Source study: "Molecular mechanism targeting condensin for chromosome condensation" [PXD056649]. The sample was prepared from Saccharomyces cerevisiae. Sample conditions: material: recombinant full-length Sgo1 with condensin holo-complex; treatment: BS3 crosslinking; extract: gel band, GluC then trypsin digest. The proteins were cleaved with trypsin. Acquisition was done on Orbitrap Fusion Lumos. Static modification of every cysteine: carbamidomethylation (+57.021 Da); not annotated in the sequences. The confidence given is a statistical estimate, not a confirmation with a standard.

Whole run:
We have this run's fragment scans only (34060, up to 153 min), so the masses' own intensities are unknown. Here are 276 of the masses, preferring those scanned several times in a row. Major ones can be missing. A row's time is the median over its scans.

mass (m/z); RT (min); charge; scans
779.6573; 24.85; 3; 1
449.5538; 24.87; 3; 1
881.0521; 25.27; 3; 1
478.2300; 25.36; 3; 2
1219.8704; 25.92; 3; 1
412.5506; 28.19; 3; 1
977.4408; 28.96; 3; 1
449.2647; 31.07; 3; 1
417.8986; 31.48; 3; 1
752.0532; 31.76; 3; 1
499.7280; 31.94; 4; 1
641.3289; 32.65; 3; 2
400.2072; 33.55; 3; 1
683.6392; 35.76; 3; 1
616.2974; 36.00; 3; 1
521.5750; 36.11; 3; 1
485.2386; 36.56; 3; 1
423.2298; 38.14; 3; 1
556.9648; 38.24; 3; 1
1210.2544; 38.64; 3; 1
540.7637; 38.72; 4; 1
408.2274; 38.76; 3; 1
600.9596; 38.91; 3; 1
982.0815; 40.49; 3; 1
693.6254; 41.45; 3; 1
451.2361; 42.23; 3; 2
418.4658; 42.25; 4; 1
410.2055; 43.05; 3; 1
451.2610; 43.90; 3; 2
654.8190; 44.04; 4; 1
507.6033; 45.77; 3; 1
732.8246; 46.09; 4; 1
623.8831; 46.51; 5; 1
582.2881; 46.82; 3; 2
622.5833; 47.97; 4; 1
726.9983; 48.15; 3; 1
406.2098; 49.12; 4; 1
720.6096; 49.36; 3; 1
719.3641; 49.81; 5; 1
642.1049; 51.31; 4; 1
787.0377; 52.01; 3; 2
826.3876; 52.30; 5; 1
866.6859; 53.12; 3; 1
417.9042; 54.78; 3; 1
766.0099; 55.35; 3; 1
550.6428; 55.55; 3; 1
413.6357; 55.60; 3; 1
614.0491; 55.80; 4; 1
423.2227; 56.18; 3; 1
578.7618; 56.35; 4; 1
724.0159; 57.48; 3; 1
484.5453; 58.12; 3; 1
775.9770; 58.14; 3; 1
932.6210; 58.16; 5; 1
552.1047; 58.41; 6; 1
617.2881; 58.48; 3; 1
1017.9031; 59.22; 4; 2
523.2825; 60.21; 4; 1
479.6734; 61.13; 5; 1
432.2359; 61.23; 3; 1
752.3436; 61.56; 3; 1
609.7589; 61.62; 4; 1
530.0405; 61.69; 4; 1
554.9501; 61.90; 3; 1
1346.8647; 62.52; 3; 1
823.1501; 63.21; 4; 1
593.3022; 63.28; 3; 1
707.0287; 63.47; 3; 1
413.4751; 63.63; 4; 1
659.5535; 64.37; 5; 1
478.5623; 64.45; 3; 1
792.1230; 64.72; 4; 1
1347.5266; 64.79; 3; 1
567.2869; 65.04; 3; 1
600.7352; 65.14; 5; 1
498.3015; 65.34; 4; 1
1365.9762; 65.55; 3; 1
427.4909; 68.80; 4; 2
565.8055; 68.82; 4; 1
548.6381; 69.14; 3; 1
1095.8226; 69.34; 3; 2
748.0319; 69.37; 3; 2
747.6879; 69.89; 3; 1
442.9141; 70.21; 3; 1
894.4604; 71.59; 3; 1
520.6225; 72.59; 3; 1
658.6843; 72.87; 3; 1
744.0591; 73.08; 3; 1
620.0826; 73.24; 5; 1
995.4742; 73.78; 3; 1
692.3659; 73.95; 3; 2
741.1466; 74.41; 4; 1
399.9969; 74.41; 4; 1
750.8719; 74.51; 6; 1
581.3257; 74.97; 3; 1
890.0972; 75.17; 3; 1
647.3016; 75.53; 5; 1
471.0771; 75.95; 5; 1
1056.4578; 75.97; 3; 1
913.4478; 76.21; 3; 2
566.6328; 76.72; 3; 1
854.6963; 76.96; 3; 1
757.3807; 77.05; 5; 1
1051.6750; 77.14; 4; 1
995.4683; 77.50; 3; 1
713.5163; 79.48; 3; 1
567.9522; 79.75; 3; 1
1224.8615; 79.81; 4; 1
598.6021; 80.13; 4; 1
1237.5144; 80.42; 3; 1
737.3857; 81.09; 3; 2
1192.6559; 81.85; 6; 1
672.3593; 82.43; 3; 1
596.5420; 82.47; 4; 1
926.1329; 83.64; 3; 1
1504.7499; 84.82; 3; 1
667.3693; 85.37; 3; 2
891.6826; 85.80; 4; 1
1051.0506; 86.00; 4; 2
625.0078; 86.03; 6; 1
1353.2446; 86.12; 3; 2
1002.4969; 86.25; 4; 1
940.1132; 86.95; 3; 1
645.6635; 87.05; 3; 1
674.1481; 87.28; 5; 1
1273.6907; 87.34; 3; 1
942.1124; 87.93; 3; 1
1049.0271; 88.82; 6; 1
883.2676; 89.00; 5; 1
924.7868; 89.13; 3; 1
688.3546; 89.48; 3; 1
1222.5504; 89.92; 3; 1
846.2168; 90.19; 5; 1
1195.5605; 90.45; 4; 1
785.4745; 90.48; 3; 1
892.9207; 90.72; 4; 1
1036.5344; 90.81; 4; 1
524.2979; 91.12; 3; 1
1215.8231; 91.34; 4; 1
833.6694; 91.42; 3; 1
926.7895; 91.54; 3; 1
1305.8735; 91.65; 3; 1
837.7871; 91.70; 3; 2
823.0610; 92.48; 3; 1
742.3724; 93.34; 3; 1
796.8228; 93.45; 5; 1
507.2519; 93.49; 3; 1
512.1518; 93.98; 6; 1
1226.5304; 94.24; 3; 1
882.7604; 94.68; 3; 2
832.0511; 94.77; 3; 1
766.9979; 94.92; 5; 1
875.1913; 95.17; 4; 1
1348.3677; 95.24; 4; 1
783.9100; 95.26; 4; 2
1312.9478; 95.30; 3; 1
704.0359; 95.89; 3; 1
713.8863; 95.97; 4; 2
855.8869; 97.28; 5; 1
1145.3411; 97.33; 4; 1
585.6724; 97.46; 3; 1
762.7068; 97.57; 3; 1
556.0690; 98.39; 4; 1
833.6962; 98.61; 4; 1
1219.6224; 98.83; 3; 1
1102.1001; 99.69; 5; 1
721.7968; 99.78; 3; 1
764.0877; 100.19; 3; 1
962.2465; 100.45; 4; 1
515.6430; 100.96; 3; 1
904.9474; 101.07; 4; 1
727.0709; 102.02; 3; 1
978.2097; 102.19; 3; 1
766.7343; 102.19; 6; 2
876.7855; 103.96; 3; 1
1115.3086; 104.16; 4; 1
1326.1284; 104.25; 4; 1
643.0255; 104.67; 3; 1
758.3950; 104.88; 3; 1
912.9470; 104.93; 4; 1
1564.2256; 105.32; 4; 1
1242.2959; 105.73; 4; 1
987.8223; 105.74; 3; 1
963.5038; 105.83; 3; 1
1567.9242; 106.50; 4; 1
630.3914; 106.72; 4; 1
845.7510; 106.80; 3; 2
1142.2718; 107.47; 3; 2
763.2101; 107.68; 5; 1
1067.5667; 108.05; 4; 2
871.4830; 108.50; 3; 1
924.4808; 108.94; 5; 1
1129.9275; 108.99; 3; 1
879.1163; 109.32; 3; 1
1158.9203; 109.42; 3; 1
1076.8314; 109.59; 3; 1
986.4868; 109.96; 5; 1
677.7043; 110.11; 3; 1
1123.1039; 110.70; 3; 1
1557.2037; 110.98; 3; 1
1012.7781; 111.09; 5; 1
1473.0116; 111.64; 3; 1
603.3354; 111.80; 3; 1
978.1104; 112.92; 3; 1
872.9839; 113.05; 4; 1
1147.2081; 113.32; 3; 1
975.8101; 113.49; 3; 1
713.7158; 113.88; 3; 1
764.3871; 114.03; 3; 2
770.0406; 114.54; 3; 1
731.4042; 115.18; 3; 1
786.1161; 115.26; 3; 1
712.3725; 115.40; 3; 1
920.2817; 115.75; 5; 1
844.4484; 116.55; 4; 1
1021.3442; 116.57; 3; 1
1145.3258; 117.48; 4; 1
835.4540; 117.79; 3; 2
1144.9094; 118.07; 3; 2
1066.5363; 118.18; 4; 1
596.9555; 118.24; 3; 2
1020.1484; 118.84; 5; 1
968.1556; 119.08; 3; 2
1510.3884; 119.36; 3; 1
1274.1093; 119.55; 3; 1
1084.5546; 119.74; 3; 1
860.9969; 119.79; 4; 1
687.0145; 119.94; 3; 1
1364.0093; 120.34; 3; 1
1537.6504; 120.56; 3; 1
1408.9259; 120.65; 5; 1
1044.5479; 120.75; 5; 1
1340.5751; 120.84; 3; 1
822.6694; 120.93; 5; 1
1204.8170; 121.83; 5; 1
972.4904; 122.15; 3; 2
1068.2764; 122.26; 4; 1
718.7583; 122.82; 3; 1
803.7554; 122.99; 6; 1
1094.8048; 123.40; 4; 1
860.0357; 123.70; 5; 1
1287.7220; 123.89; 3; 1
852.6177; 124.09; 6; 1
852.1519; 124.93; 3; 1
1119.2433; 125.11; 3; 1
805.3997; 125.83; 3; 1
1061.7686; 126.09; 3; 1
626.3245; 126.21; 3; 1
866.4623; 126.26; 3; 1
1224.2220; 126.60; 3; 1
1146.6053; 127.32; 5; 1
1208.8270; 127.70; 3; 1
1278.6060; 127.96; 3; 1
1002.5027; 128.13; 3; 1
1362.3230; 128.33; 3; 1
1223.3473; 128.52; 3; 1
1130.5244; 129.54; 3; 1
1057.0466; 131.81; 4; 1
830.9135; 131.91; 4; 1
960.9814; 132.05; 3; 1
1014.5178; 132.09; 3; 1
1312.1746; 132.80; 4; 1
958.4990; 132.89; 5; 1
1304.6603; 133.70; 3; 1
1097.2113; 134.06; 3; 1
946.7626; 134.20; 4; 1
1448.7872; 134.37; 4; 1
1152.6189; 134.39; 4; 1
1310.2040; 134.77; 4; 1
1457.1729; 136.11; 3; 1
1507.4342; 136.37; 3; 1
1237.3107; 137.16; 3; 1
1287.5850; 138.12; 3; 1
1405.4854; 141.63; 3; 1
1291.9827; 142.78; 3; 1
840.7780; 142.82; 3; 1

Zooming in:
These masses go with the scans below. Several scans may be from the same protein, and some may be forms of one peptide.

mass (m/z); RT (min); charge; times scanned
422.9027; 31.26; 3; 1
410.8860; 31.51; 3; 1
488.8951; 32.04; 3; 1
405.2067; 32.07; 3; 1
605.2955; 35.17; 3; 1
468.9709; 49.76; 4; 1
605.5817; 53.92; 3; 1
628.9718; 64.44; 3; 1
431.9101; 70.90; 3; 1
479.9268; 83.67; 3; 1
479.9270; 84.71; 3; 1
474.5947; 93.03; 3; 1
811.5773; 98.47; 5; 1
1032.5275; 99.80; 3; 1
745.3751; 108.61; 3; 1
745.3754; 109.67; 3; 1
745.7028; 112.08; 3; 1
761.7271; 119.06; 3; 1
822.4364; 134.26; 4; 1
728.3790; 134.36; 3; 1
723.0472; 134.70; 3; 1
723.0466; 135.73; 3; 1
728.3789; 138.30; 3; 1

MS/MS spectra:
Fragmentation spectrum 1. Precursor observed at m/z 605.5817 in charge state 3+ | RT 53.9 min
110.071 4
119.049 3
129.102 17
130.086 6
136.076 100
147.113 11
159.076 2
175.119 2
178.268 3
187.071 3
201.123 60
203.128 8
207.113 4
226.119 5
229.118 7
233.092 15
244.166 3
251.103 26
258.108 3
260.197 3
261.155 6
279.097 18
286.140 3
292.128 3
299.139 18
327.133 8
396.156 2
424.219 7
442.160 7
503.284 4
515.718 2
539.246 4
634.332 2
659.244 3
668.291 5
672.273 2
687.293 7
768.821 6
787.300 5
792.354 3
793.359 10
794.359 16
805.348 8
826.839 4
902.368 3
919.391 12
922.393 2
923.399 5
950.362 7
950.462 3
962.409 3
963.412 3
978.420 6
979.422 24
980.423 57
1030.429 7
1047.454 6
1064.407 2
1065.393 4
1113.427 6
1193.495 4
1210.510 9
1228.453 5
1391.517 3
Labelled peaks: y1 at 147.113, y2 at 261.155, y3 at 424.219, y4 at 539.246, y5 at 668.291, y6 at 805.348, y7 at 919.391, y8 at 1047.454, y9 at 1210.510, y10++ at 687.293, y11++ at 768.821, b2 at 279.097, b3 at 442.160, b10 at 1391.517, y1-H2O at 129.102, y1-NH3 at 130.086, y7-NH3 at 902.368, y8-NH3 at 1030.429, y8-NH3++ at 515.718, y9-NH3 at 1193.495, a2 at 251.103, YQ internal at 292.128, YY-CO internal at 299.139, YY internal at 327.133, imm H at 110.071, imm Y at 136.076
Call: YDYYYQNHEDYNK
Conf.: 99%
Could also be: n/a

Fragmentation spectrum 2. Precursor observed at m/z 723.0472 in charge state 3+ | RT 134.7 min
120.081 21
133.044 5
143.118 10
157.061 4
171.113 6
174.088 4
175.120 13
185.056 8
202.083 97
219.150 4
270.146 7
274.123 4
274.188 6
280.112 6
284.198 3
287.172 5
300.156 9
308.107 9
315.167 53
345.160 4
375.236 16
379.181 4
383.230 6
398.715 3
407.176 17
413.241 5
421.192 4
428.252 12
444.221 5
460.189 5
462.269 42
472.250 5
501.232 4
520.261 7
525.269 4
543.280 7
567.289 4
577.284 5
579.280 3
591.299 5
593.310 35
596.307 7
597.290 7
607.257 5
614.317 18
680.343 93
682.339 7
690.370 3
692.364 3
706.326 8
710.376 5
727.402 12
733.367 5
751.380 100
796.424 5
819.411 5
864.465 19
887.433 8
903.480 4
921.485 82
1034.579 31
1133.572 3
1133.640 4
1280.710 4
Labelled peaks: y1 at 175.120, y2 at 274.188, y3 at 375.236, y4 at 462.269, y5 at 593.310, y6 at 680.343, y7 at 751.380, y8 at 864.465, y9 at 921.485, y10 at 1034.579, y11 at 1133.640, y12 at 1280.710, b2 at 202.083, b3 at 315.167, b4 at 428.252, b5 at 543.280, b6 at 614.317, b7 at 727.402, b8 at 887.433, b10 at 1133.572, y7-H2O at 733.367, y9-H2O at 903.480, b2-NH3 at 185.056, b5-H2O at 525.269, b6-H2O at 596.307, b6-NH3 at 597.290, b7-NH3 at 710.376, a2 at 174.088, a3 at 287.172, LG-CO internal at 143.118, LG internal at 171.113, IC internal at 274.123, CF-CO internal at 280.112, LGI internal at 284.198, LDA internal at 300.156, CF internal at 308.107, AIC internal at 345.160, CFV internal at 407.176, ILDA internal at 413.241, ICF internal at 421.192, DAIC internal at 460.189, ICFV internal at 520.261, imm F at 120.081, imm C(cam) at 133.044
Call: SNILDAICFVLGIASMSTVR
Conf.: 99%
Could also be: n/a

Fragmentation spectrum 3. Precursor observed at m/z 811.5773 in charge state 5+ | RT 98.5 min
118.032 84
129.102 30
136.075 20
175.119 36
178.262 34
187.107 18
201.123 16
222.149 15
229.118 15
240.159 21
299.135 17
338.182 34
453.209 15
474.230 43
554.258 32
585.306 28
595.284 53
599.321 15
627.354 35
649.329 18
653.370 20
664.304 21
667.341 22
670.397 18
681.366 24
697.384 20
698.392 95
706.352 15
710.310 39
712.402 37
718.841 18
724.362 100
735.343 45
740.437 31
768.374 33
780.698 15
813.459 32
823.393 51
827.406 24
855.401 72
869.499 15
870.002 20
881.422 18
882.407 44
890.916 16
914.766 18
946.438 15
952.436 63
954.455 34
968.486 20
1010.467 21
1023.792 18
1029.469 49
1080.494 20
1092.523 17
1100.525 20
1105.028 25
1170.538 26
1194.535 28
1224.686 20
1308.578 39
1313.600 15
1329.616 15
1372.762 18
Labelled peaks: no assignments
Call: unidentified

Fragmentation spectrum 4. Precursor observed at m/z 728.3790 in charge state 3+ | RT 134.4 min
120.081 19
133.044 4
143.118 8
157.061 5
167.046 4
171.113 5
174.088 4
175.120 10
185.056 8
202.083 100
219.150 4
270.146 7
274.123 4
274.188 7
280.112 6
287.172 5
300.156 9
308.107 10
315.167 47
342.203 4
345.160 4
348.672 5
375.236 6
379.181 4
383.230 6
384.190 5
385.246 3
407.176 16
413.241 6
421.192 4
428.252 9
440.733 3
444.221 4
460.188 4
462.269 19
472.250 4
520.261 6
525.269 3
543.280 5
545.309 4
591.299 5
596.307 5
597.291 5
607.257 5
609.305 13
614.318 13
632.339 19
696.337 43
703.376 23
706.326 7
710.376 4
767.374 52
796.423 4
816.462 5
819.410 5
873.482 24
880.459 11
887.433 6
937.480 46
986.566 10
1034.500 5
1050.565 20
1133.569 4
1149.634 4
Against scan 2, this peptide measures about 16.00 Da heavier. The peaks in common include that scan's b5, b6, b8, b10, y1, y2, y3 and y4. Moved by the same mass: scan 2's y5 to 609.305, y6 to 696.337, y7 to 767.374, y8 to 880.459, y9 to 937.480.
Labelled peaks: y1 at 175.120, y2 at 274.188, y3 at 375.236, y4 at 462.269, y5 at 609.305, y6 at 696.337, y6++ at 348.672, y7 at 767.374, y7++ at 384.190, y8 at 880.459, y8++ at 440.733, y9 at 937.480, y10 at 1050.565, y11 at 1149.634, b2 at 202.083, b3 at 315.167, b4 at 428.252, b5 at 543.280, b6 at 614.318, b8 at 887.433, b9 at 1034.500, b10 at 1133.569, y5-CH4SO at 545.309, y5-H2O at 591.299, y6-CH4SO at 632.339, y7-CH4SO at 703.376, y8-CH4SO at 816.462, y9-CH4SO at 873.482, y10-CH4SO at 986.566, b2-NH3 at 185.056, b5-H2O at 525.269, b6-H2O at 596.307, b6-NH3 at 597.291, b7-NH3 at 710.376, a2 at 174.088, a3 at 287.172, LG-CO internal at 143.118, LG internal at 171.113, IC internal at 274.123, CF-CO internal at 280.112, LDA internal at 300.156, CF internal at 308.107, ILD internal at 342.203, AIC internal at 345.160, CFV internal at 407.176, ILDA internal at 413.241, ICF internal at 421.192, DAIC internal at 460.188, ICFV internal at 520.261, imm F at 120.081, imm C(cam) at 133.044
Call: SNILDAICFVLGIASM[+15.9949]STVR
Conf.: 99%
Could also be: n/a

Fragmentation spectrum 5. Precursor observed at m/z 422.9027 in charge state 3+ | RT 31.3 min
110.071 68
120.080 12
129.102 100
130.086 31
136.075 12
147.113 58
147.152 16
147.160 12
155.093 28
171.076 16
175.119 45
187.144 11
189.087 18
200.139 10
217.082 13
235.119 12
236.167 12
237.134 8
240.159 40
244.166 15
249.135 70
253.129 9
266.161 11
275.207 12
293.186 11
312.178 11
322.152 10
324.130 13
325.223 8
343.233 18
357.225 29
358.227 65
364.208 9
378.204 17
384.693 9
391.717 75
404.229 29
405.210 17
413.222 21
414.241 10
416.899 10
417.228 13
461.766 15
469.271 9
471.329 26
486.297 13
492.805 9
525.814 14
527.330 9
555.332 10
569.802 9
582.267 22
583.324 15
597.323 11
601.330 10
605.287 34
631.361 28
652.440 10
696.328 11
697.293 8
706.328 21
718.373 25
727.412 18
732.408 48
Labelled peaks: y1 at 147.113, y2 at 275.207, y4 at 471.329, y4++ at 236.167, y7++ at 461.766, y8++ at 525.814, y9++ at 583.324, b2 at 217.082, y1-H2O at 129.102, y1-NH3 at 130.086, a2 at 189.087, p-H2O+++ at 416.899, p-NH3+++ at 417.228, PVK internal at 325.223, imm H at 110.071
Call: TDKWQHPVKK
Conf.: 99%
Could also be: n/a

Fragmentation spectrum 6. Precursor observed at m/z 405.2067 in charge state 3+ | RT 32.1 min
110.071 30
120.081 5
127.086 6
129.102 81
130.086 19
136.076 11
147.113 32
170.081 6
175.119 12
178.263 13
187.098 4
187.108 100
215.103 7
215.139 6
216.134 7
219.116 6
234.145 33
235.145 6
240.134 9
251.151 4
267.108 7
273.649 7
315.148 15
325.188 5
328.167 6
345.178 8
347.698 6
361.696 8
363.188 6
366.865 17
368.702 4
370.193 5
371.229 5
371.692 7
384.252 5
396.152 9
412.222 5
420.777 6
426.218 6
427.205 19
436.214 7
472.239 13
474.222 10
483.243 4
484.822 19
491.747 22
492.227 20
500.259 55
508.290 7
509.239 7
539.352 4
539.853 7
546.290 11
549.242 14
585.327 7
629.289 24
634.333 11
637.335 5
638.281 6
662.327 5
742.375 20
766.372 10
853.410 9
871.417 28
Labelled peaks: y1 at 147.113, y2 at 234.145, y3 at 363.188, y4 at 492.227, y5 at 629.289, y5++ at 315.148, y6 at 742.375, y6++ at 371.692, y7 at 871.417, y7++ at 436.214, y8++ at 500.259, y9+++ at 366.865, b2 at 215.103, b4 at 472.239, b5 at 585.327, b6++ at 361.696, b7++ at 426.218, y1-H2O at 129.102, y1-NH3 at 130.086, y2-H2O at 216.134, y3-H2O at 345.178, y4-H2O at 474.222, y7-H2O at 853.410, y7-H2O++ at 427.205, y8-NH3++ at 491.747, b3-H2O at 325.188, a2 at 187.108, IH internal at 251.151, HE internal at 267.108, KEI internal at 371.229, HEE internal at 396.152, KEIH internal at 508.290, EIHE internal at 509.239, imm H at 110.071
Call: DVKEIHEESK
Conf.: 99%
Could also be: n/a

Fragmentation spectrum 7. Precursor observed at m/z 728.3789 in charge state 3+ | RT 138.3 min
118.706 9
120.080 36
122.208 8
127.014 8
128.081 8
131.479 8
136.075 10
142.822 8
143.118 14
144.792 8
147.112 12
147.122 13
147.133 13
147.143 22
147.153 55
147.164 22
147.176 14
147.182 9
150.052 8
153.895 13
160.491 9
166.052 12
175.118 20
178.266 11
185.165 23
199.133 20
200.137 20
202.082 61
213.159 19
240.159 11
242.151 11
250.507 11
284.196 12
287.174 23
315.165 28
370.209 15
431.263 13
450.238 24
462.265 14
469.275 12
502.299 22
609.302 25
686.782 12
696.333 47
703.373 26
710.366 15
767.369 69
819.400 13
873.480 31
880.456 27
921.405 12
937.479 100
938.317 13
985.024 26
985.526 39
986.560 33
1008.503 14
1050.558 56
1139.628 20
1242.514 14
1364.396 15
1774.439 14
Same precursor as scan 4, but 4 min later. Shared peaks include that scan's y1, y4, y5, y6, y7, y8, y9 and y10.
Labelled peaks: y1 at 175.118, y4 at 462.265, y5 at 609.302, y6 at 696.333, y7 at 767.369, y8 at 880.456, y9 at 937.479, y10 at 1050.558, b2 at 202.082, b3 at 315.165, y7-CH4SO at 703.373, y9-CH4SO at 873.480, y10-CH4SO at 986.560, b7-NH3 at 710.366, GIA internal at 242.151, LGI internal at 284.196, imm F at 120.080
Call: SNILDAICFVLGIASM[+15.9949]STVR
Conf.: 99%
Could also be: n/a

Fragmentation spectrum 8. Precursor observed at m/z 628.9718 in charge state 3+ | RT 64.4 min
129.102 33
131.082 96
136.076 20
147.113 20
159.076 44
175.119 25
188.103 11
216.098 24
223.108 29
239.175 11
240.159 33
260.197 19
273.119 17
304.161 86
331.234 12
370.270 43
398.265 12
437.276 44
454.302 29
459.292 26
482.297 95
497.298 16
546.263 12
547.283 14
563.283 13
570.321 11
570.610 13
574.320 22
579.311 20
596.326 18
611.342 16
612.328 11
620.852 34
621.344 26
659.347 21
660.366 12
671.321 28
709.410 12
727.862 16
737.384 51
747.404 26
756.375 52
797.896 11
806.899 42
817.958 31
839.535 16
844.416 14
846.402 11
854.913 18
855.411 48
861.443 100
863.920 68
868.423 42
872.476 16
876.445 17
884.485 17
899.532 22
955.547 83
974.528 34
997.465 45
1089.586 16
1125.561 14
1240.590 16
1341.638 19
Labelled peaks: y1 at 147.113, y2 at 260.197, y3 at 331.234, y4 at 459.292, y5 at 574.320, y6 at 737.384, y7 at 868.423, y8 at 997.465, y9 at 1125.561, y9++ at 563.283, y10 at 1240.590, y11 at 1341.638, y11++ at 671.321, y12++ at 727.862, y13++ at 756.375, y14++ at 806.899, y15++ at 863.920, b2 at 159.076, b3 at 273.119, y1-H2O at 129.102, y14-H2O++ at 797.896, y15-H2O++ at 854.913, y15-NH3++ at 855.411, a2 at 131.082, NT-CO internal at 188.103, NT internal at 216.098, imm Y at 136.076
Call: SANTGLTDKEMYDQALK
Conf.: 99%
Could also be: n/a

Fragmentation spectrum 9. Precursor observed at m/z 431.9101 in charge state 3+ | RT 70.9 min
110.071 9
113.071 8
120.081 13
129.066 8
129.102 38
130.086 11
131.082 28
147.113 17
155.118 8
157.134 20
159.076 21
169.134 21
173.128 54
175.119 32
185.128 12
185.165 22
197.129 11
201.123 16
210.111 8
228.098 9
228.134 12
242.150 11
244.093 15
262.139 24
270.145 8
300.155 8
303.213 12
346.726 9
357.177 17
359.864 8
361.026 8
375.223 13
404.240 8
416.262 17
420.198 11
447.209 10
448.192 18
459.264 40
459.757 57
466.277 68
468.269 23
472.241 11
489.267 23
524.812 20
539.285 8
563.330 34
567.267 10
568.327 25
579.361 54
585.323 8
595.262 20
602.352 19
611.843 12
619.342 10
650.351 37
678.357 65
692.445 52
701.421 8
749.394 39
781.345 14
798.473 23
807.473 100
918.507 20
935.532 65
Labelled peaks: y1 at 175.119, y2 at 303.213, y3 at 466.277, y4 at 579.361, y5 at 692.445, y5++ at 346.726, y6 at 807.473, y6++ at 404.240, y7 at 935.532, y7++ at 468.269, y8++ at 524.812, y9++ at 568.327, y10++ at 611.843, b2 at 159.076, y7-NH3 at 918.507, y7-H2O++ at 459.264, y7-NH3++ at 459.757, b3-H2O at 228.098, a2 at 131.082, SL-CO internal at 173.128, SL internal at 201.123, LQ internal at 242.150, QD internal at 244.093, LQD internal at 357.177
Call: ASSLQDLIYKR
Conf.: 99%
Could also be: n/a

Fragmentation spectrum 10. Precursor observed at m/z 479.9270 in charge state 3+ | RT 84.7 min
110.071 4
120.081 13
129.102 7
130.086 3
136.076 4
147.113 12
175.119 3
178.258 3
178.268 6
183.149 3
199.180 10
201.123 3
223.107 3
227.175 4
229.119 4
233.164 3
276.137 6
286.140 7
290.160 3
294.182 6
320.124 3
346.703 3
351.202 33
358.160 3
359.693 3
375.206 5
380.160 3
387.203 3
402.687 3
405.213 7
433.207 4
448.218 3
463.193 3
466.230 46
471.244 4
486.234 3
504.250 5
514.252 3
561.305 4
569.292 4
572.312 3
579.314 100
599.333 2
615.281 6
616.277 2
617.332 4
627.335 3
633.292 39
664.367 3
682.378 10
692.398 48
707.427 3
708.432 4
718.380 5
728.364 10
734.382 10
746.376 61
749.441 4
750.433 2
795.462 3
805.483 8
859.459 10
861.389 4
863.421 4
Labelled peaks: y1 at 147.113, y2 at 294.182, y3 at 351.202, y4 at 466.230, y5 at 579.314, y5++ at 290.160, y6 at 692.398, y6++ at 346.703, y7 at 805.483, b2 at 276.137, b3 at 375.206, b4 at 504.250, b5 at 633.292, b6 at 746.376, b7 at 859.459, y1-H2O at 129.102, y1-NH3 at 130.086, y4-H2O at 448.218, y5-H2O at 561.305, b4-H2O at 486.234, b5-CH4SO at 569.292, b5-H2O at 615.281, b6-CH4SO at 682.378, b6-H2O at 728.364, b7-CH4SO at 795.462, a6 at 718.380, LI-CO internal at 199.180, VE-CO internal at 201.123, LI internal at 227.175, VE internal at 229.119, IDG internal at 286.140, DGF internal at 320.124, VEE internal at 358.160, IDGF internal at 433.207, VEEL internal at 471.244, imm F at 120.081
Call: M[+15.9949]KVEELIIDGFK
Conf.: 99%
Could also be: n/a

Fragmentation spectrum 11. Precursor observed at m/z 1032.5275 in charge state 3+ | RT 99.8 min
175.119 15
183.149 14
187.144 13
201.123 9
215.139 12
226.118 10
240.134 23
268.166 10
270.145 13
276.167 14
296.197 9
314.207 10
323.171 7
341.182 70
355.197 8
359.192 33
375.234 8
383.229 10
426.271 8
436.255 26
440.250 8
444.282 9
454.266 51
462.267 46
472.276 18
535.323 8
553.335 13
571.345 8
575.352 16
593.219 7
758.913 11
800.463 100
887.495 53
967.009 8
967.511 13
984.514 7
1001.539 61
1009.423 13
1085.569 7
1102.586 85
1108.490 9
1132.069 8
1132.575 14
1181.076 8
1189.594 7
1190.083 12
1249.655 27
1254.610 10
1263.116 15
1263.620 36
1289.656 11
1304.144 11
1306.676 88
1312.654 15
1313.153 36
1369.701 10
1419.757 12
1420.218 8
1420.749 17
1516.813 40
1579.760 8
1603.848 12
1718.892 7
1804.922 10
Labelled peaks: y1 at 175.119, y2 at 276.167, y3 at 375.234, y4 at 462.267, y5 at 575.352, y7 at 800.463, y8 at 887.495, y9 at 1001.539, y10 at 1102.586, y11 at 1249.655, y12 at 1306.676, y13 at 1419.757, y14 at 1516.813, y14++ at 758.913, y15 at 1603.848, y17 at 1804.922, y18++ at 967.009, y21++ at 1132.069, y22++ at 1189.594, y23++ at 1263.116, y24++ at 1312.654, b4 at 359.192, b5 at 472.276, b6 at 571.345, b15 at 1579.760, y9-NH3 at 984.514, y10-NH3 at 1085.569, y12-NH3 at 1289.656, y22-NH3++ at 1181.076, y23-NH3++ at 1254.610, y24-NH3++ at 1304.144, b3-H2O at 240.134, b4-H2O at 341.182, b5-H2O at 454.266, b6-H2O at 553.335, a5 at 444.282, TI-CO internal at 187.144, VT internal at 201.123, TI internal at 215.139, PQ internal at 226.118, PIG internal at 268.166, VTI-H2O internal at 296.197, VTI internal at 314.207, SPIG internal at 355.197, y18++ iso1 at 967.511, y21++ iso1 at 1132.575, y23++ iso1 at 1263.620, y24++ iso1 at 1313.153, y13 iso1 at 1420.749
Call: ASVTIVFDNTDKSNSPIGFTNSPQISVTR
Conf.: 99%
Could also be: n/a

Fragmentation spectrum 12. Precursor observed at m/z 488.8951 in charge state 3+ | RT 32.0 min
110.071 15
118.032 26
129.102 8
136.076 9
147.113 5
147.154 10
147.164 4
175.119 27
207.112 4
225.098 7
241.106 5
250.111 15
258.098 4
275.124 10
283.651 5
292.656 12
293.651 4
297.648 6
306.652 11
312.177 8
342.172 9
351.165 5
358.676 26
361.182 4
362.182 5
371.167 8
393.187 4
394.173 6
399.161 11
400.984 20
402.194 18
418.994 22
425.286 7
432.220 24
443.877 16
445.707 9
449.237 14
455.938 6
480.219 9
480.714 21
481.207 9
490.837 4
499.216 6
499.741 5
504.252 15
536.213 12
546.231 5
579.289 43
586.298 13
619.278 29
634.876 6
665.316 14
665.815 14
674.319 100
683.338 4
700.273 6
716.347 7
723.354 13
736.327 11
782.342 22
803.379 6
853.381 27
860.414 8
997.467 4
Labelled peaks: y1 at 175.119, y5 at 504.252, y6 at 619.278, y7 at 782.342, y8 at 853.381, b2 at 275.124, b4 at 499.216, b4++ at 250.111, b5++ at 306.652, b6 at 683.338, b6++ at 342.172, b3-H2O at 394.173, b4-H2O at 481.207, b4-H2O++ at 241.106, b5-H2O++ at 297.648, imm H at 110.071, imm Y at 136.076
Call: HHHSIAYDSNGAR
Conf.: 99%
Could also be: n/a

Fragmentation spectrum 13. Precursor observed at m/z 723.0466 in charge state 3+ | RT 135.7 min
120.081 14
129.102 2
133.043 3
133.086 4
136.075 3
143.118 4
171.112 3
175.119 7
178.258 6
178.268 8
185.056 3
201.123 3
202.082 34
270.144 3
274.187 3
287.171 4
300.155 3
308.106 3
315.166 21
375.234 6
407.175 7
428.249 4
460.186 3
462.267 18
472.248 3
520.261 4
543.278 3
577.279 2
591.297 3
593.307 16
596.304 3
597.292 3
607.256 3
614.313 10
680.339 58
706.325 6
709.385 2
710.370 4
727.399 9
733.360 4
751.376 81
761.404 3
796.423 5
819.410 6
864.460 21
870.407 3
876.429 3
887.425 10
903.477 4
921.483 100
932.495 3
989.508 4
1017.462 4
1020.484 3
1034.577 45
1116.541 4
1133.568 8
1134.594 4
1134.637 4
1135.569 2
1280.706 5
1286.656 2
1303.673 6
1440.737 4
Same precursor as scan 2. The peaks in common include scan 2's y3, y4, y5, y6, y7, y8, y9 and y12.
Labelled peaks: y1 at 175.119, y2 at 274.187, y3 at 375.234, y4 at 462.267, y5 at 593.307, y6 at 680.339, y7 at 751.376, y8 at 864.460, y9 at 921.483, y12 at 1280.706, y13 at 1440.737, b2 at 202.082, b3 at 315.166, b4 at 428.249, b5 at 543.278, b6 at 614.313, b7 at 727.399, b8 at 887.425, b10 at 1133.568, b12 at 1303.673, y7-H2O at 733.360, y9-H2O at 903.477, b2-NH3 at 185.056, b6-H2O at 596.304, b6-NH3 at 597.292, b7-H2O at 709.385, b7-NH3 at 710.370, b8-NH3 at 870.407, b9-NH3 at 1017.462, b10-NH3 at 1116.541, b12-NH3 at 1286.656, a3 at 287.171, LG-CO internal at 143.118, LG internal at 171.112, TV internal at 201.123, LDA internal at 300.155, CF internal at 308.106, CFV internal at 407.175, DAIC internal at 460.186, ICFV internal at 520.261, imm F at 120.081, imm C(cam) at 133.043
Call: SNILDAICFVLGIASMSTVR
Conf.: 99%
Could also be: n/a

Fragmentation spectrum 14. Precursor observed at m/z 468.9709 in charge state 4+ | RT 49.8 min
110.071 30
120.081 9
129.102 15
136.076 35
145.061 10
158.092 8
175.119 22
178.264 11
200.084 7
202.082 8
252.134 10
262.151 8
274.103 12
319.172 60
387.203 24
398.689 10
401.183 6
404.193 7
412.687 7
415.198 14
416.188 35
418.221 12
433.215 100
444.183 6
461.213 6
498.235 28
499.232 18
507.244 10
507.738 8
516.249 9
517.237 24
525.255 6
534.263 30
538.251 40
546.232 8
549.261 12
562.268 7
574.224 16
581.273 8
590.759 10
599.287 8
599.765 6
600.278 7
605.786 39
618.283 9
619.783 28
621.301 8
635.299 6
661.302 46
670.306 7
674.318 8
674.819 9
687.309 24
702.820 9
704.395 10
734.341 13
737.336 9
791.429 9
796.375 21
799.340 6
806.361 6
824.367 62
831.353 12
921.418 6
Labelled peaks: y1 at 175.119, y2 at 262.151, y3 at 319.172, y4 at 433.215, y5 at 534.263, y10++ at 525.255, b2 at 145.061, b3 at 274.103, b5 at 574.224, b6 at 687.309, b7 at 824.367, b7++ at 412.687, b8 at 921.418, b8++ at 461.213, b10++ at 538.251, b11++ at 619.783, b12++ at 670.306, b15++ at 806.361, y1-NH3 at 158.092, y4-NH3 at 416.188, y5-H2O at 516.249, y5-NH3 at 517.237, y6-NH3 at 618.283, b12-H2O++ at 661.302, a5 at 546.232, a7 at 796.375, PPG internal at 252.134, PPGY internal at 415.198, imm H at 110.071, imm Y at 136.076
Call: SGEYHLHPPGYTTNGSR
Conf.: 99%
Could also be: n/a

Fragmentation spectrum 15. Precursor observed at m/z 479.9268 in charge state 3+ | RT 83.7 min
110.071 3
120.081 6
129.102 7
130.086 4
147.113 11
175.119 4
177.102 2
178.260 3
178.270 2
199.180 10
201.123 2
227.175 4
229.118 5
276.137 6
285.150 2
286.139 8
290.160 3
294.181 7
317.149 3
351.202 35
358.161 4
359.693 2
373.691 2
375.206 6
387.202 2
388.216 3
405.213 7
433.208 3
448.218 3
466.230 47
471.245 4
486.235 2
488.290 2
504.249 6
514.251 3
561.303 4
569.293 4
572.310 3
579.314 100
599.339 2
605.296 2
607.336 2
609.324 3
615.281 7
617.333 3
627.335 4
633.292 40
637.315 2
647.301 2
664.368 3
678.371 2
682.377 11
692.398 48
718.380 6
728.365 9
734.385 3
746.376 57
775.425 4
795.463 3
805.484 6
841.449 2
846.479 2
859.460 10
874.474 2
Same precursor as scan 10. Recurring here: scan 10's y1, y2, y3, y4, y5, y5++, y6 and y7.
Labelled peaks: y1 at 147.113, y2 at 294.181, y3 at 351.202, y4 at 466.230, y5 at 579.314, y5++ at 290.160, y6 at 692.398, y7 at 805.484, y10+++ at 388.216, b2 at 276.137, b3 at 375.206, b4 at 504.249, b5 at 633.292, b5++ at 317.149, b6 at 746.376, b6++ at 373.691, b7 at 859.460, y1-H2O at 129.102, y1-NH3 at 130.086, y4-H2O at 448.218, y5-H2O at 561.303, b4-H2O at 486.235, b5-CH4SO at 569.293, b5-H2O at 615.281, b6-CH4SO at 682.377, b6-H2O at 728.365, b7-CH4SO at 795.463, b7-H2O at 841.449, a5 at 605.296, a6 at 718.380, LI-CO internal at 199.180, VE-CO internal at 201.123, LI internal at 227.175, VE internal at 229.118, IDG internal at 286.139, VEE internal at 358.161, IDGF internal at 433.208, VEEL internal at 471.245, imm F at 120.081
Call: M[+15.9949]KVEELIIDGFK
Conf.: 99%
Could also be: n/a

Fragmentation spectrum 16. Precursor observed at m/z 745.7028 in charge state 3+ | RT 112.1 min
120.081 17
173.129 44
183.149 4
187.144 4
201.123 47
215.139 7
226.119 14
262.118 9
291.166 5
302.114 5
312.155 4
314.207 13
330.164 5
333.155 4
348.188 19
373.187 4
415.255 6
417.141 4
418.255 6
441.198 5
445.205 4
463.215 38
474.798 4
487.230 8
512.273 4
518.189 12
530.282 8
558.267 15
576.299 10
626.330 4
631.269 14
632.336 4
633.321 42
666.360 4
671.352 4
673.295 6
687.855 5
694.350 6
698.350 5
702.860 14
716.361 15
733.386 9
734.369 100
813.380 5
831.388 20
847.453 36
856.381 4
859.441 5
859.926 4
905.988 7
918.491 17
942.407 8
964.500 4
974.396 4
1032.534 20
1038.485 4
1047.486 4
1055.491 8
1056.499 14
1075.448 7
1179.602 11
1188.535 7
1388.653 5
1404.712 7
Labelled peaks: y3 at 291.166, y4 at 348.188, y5 at 463.215, y6 at 576.299, y7 at 633.321, y8 at 734.369, y9 at 847.453, y10 at 918.491, y11 at 1032.534, y12 at 1179.602, y14 at 1404.712, y14++ at 702.860, b2 at 201.123, b3 at 314.207, b4 at 415.255, b5 at 530.282, b6 at 716.361, b7 at 831.388, b9 at 1056.499, b12 at 1388.653, y5-H2O at 445.205, y14-NH3++ at 694.350, b5-H2O at 512.273, b6-H2O at 698.350, b7-H2O at 813.380, b9-H2O at 1038.485, a2 at 173.129, IT-CO internal at 187.144, IT internal at 215.139, PQ internal at 226.119, FN internal at 262.118, DW internal at 302.114, ITD-H2O internal at 312.155, ITD internal at 330.164, FNA internal at 333.155, PQF internal at 373.187, DWD internal at 417.141, PQFN internal at 487.230, TDWD internal at 518.189, PQFNA internal at 558.267, PQFNAI internal at 671.352, imm F at 120.081
Call: TVITDWDPQFNAITGLN[+0.9840]GSGK
Conf.: 99%
Could also be: n/a

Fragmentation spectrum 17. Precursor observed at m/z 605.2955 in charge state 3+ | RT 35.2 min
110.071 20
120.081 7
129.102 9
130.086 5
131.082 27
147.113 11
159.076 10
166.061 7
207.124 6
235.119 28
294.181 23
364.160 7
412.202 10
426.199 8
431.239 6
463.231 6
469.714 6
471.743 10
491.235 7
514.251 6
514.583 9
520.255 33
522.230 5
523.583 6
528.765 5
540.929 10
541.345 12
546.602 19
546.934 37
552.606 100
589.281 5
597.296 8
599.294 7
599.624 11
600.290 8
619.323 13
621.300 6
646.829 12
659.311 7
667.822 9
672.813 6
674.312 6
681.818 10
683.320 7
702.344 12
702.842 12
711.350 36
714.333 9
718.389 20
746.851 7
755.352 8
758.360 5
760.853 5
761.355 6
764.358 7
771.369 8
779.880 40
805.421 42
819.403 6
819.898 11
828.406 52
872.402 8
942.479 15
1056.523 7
Labelled peaks: y1 at 147.113, y2 at 294.181, y3 at 431.239, y5 at 619.323, y6 at 718.389, y7 at 805.421, y8 at 942.479, y8++ at 471.743, y9 at 1056.523, y9++ at 528.765, y10++ at 597.296, y11++ at 646.829, y12++ at 711.350, y13++ at 779.880, y14++ at 828.406, y14+++ at 552.606, b2 at 159.076, b5 at 522.230, b6 at 621.300, b7 at 758.360, b8 at 872.402, b14++ at 760.853, y1-H2O at 129.102, y1-NH3 at 130.086, y8-NH3++ at 463.231, y9-NH3++ at 520.255, y12-H2O++ at 702.344, y12-NH3++ at 702.842, y13-NH3++ at 771.369, y14-H2O++ at 819.403, y14-NH3++ at 819.898, b11-H2O++ at 589.281, b13-H2O++ at 683.320, a2 at 131.082, p-H2O+++ at 599.294, p-NH3+++ at 599.624, PH-CO internal at 207.124, PH internal at 235.119, PHE internal at 364.160, PHEVH internal at 600.290, PHEVHN internal at 714.333, imm H at 110.071, imm F at 120.081, b14++ iso1 at 761.355
Call: SAPHEVHNHSVSTHFK
Conf.: 99%
Could also be: n/a

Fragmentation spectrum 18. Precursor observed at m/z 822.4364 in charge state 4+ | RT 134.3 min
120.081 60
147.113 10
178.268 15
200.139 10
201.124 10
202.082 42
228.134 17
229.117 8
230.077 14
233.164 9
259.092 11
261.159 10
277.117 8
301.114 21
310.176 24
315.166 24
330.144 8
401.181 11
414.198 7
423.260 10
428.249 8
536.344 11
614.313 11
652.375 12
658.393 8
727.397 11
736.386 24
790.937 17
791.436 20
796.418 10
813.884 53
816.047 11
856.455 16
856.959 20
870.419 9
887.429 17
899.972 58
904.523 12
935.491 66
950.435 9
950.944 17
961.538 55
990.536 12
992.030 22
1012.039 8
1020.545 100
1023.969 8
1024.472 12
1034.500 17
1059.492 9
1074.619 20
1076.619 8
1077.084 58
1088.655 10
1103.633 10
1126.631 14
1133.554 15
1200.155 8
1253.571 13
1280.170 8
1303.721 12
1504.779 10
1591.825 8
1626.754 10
Labelled peaks: y1 at 147.113, y2 at 310.176, y3 at 423.260, y4 at 536.344, y14++ at 790.937, y15++ at 856.455, y16++ at 899.972, y17++ at 935.491, y18++ at 992.030, y19++ at 1020.545, y20++ at 1077.084, y22++ at 1200.155, y23++ at 1280.170, b2 at 202.082, b3 at 315.166, b4 at 428.249, b6 at 614.313, b7 at 727.397, b8 at 887.429, b9 at 1034.500, y8-H2O at 961.538, y19-NH3++ at 1012.039, NI-CO internal at 200.139, TV internal at 201.124, NI internal at 228.134, LD internal at 229.117, imm F at 120.081, y14++ iso1 at 791.436, y15++ iso1 at 856.959
Call: SNILDAICFVLGIASMSTVRASSLQDLIYK via the M+1 peak
Conf.: 99%
Could also be: n/a

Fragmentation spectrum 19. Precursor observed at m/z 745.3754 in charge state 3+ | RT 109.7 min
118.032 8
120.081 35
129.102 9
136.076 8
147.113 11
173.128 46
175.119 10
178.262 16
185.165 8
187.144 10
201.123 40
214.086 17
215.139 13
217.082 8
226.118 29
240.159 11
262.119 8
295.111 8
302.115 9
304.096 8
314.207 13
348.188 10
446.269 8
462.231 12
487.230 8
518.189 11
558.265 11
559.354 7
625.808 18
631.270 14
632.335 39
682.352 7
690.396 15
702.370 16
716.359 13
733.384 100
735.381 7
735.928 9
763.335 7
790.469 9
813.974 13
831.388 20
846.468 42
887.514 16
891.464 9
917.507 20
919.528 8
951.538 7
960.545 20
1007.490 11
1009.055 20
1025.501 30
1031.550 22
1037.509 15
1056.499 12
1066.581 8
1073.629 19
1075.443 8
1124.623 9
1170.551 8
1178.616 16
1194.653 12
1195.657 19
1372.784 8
Compared with scan 16, the neutral mass is about 0.98 Da lighter. The peaks in common include scan 16's b2, b3, b6, b7, b9 and y4. Moved by the same mass: that scan's y5 to 462.231, y7 to 632.335, y8 to 733.384, y9 to 846.468, y10 to 917.507.
Labelled peaks: y1 at 147.113, y4 at 348.188, y5 at 462.231, y7 at 632.335, y8 at 733.384, y9 at 846.468, y10 at 917.507, y11 at 1031.550, y12 at 1178.616, y14++ at 702.370, b2 at 201.123, b3 at 314.207, b6 at 716.359, b7 at 831.388, b9 at 1056.499, y1-H2O at 129.102, a2 at 173.128, IT-CO internal at 187.144, IT internal at 215.139, TD internal at 217.082, PQ internal at 226.118, FN internal at 262.119, DW internal at 302.115, PQFN internal at 487.230, TDWD internal at 518.189, PQFNA internal at 558.265, imm F at 120.081
Call: TVITDWDPQFNAITGLNGSGK
Conf.: 99%
Could also be: n/a

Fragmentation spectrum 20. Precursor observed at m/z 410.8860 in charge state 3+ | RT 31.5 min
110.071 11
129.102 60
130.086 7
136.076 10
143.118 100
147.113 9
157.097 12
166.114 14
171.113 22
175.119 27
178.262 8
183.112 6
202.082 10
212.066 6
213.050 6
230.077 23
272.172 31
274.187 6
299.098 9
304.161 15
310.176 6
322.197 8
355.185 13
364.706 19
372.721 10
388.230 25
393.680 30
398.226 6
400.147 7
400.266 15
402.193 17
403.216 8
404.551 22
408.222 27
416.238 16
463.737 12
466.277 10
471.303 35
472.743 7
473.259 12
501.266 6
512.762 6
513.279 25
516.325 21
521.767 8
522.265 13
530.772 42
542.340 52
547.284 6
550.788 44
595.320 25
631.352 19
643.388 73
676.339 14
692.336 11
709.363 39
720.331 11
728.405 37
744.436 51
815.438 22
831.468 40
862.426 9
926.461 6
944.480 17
Labelled peaks: y1 at 175.119, y2 at 272.172, y3 at 400.266, y4 at 471.303, y5 at 542.340, y6 at 643.388, y6++ at 322.197, y7 at 744.436, y7++ at 372.721, y8 at 831.468, y8++ at 416.238, y9++ at 473.259, y10++ at 530.772, b2 at 171.113, y10-H2O++ at 521.767, a2 at 143.118, NS internal at 202.082, DN internal at 230.077
Call: AVDNSTTAAKPR
Conf.: 99%
Could also be: n/a

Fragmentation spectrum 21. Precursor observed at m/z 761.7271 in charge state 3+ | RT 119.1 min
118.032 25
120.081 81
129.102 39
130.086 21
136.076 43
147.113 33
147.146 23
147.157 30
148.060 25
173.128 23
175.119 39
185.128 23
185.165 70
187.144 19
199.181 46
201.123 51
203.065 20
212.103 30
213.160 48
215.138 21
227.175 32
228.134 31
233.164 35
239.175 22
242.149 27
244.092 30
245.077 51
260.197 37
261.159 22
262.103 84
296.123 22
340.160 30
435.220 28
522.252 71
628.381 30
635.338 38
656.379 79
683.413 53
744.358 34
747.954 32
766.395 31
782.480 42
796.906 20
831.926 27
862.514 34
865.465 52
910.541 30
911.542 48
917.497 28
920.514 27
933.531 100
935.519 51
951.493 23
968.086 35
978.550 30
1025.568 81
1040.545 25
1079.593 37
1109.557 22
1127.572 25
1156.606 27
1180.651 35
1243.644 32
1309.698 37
Labelled peaks: y1 at 147.113, y2 at 260.197, y3++ at 187.144, y5 at 683.413, y6 at 782.480, y7 at 910.541, y8 at 1025.568, y9 at 1156.606, y10 at 1243.644, b5 at 656.379, b9 at 1040.545, b10 at 1127.572, y1-H2O at 129.102, y1-NH3 at 130.086, b8-H2O at 951.493, b10-H2O at 1109.557, a5 at 628.381, imm F at 120.081, imm Y at 136.076
Call: KWDLLPDTASMDQVYFILK
Conf.: 99%
Could also be: n/a

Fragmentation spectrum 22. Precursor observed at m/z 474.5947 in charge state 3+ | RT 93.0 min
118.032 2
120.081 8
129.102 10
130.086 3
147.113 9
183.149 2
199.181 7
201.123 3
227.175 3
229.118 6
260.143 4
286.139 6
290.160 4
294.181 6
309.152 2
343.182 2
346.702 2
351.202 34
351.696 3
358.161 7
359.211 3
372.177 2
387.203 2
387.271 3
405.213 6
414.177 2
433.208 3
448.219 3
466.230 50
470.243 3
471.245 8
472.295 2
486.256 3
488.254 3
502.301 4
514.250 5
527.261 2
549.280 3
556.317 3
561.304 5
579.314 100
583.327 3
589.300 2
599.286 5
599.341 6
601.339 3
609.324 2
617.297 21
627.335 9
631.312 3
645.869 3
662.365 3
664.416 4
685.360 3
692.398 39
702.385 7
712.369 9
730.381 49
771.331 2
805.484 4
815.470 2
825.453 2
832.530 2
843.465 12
Relative to scan 15, the neutral mass is about 16.00 Da lighter. Shared peaks include that scan's y1, y2, y3, y4, y5, y5++, y6 and y7. Shifted by that mass, divided by the ion's charge: scan 15's b2 to 260.143, b3 to 359.211, b4 to 488.254, b5 to 617.297, b5++ to 309.152.
Labelled peaks: y1 at 147.113, y2 at 294.181, y3 at 351.202, y4 at 466.230, y5 at 579.314, y5++ at 290.160, y6 at 692.398, y6++ at 346.702, y7 at 805.484, y11++ at 645.869, b2 at 260.143, b3 at 359.211, b4 at 488.254, b5 at 617.297, b5++ at 309.152, b6 at 730.381, b7 at 843.465, y1-H2O at 129.102, y1-NH3 at 130.086, y4-H2O at 448.219, y5-H2O at 561.304, b4-H2O at 470.243, b5-H2O at 599.286, b6-H2O at 712.369, b7-H2O at 825.453, a5 at 589.300, a6 at 702.385, a7 at 815.470, LI-CO internal at 199.181, VE-CO internal at 201.123, LI internal at 227.175, VE internal at 229.118, IDG internal at 286.139, VEE internal at 358.161, EEL internal at 372.177, IDGF internal at 433.208, VEEL internal at 471.245, KVEE internal at 486.256, imm F at 120.081
Call: MKVEELIIDGFK
Conf.: 99%
Could also be: n/a

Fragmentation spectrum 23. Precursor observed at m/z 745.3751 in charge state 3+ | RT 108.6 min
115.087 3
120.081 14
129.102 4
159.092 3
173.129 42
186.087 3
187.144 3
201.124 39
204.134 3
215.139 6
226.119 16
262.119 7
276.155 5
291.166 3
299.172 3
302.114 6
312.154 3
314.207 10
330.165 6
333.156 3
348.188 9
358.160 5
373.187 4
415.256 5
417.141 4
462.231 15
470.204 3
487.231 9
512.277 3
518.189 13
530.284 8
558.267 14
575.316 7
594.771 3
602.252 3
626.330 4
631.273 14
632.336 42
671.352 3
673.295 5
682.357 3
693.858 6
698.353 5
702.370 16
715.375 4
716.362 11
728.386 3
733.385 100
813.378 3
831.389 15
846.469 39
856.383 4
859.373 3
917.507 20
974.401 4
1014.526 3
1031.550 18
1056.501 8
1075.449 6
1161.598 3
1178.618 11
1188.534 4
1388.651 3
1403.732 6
Same precursor as scan 19. The peaks in common include that scan's y5, y7, y8, y9, y10, y11, y12 and y14++.
Labelled peaks: y2 at 204.134, y3 at 291.166, y4 at 348.188, y5 at 462.231, y6 at 575.316, y7 at 632.336, y8 at 733.385, y9 at 846.469, y10 at 917.507, y11 at 1031.550, y12 at 1178.618, y14 at 1403.732, y14++ at 702.370, b2 at 201.124, b3 at 314.207, b4 at 415.256, b5 at 530.284, b6 at 716.362, b7 at 831.389, b9 at 1056.501, b12 at 1388.651, y1-H2O at 129.102, y8-H2O at 715.375, y11-NH3 at 1014.526, y12-NH3 at 1161.598, y14-NH3++ at 693.858, b5-H2O at 512.277, b6-H2O at 698.353, b7-H2O at 813.378, a2 at 173.129, NA internal at 186.087, IT-CO internal at 187.144, IT internal at 215.139, PQ internal at 226.119, FN internal at 262.119, NAI internal at 299.172, DW internal at 302.114, ITD-H2O internal at 312.154, ITD internal at 330.165, FNA internal at 333.156, PQF internal at 373.187, DWD internal at 417.141, PQFN internal at 487.231, TDWD internal at 518.189, PQFNA internal at 558.267, PQFNAI internal at 671.352, imm F at 120.081, imm W at 159.092
Call: TVITDWDPQFNAITGLNGSGK
Conf.: 99%
Could also be: n/a

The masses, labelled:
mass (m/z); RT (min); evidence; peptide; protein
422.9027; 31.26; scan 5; TDKWQHPVKK; PAF1
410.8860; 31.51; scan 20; AVDNSTTAAKPR; MSC3
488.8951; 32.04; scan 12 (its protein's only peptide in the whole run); HHHSIAYDSNGAR; EAR1 (rests on one peptide)
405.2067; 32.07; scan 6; DVKEIHEESK; FAA1
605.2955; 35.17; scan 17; SAPHEVHNHSVSTHFK; MSC3
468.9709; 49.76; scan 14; SGEYHLHPPGYTTNGSR; MSC3
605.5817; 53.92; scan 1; YDYYYQNHEDYNK; MSC3
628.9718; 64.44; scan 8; SANTGLTDKEMYDQALK; MSC3
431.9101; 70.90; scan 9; ASSLQDLIYKR; SMC2
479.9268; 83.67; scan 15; M[+15.9949]KVEELIIDGFK; SMC2
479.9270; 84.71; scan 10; M[+15.9949]KVEELIIDGFK; SMC2
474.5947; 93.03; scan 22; MKVEELIIDGFK; SMC2
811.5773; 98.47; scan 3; unknown; -
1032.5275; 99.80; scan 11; ASVTIVFDNTDKSNSPIGFTNSPQISVTR; SMC2
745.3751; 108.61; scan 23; TVITDWDPQFNAITGLNGSGK; SMC2
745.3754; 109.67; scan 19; TVITDWDPQFNAITGLNGSGK; SMC2
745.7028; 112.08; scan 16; TVITDWDPQFNAITGLN[+0.9840]GSGK; SMC2
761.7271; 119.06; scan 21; KWDLLPDTASMDQVYFILK; PAF1
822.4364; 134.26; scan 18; SNILDAICFVLGIASMSTVRASSLQDLIYK via the M+1 peak; SMC2
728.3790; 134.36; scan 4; SNILDAICFVLGIASM[+15.9949]STVR; SMC2
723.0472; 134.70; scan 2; SNILDAICFVLGIASMSTVR; SMC2
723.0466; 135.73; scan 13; SNILDAICFVLGIASMSTVR; SMC2
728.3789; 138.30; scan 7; SNILDAICFVLGIASM[+15.9949]STVR; SMC2

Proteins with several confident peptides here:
- Scans 1, 8, 14, 17 and 20: 5 peptides of Meiotic sister-chromatid recombination protein 3 (MSC3, Q05812). These scans cover residues 18-30, 108-124, 422-437, 450-466 and 482-493 of its 728 residues.
- Scans 2, 4, 7, 9, 10, 11, 13, 15, 16, 18, 19, 22 and 23: 6 peptides of Structural maintenance of chromosomes protein 2 (SMC2, P38989). These scans cover residues 1-12, 18-69 and 77-105 of its 1170 residues.
- Scans 5 and 21: 2 peptides of RNA polymerase II-associated protein 1 (PAF1, P38351). These scans cover residues 168-177 and 184-202 of its 445 residues.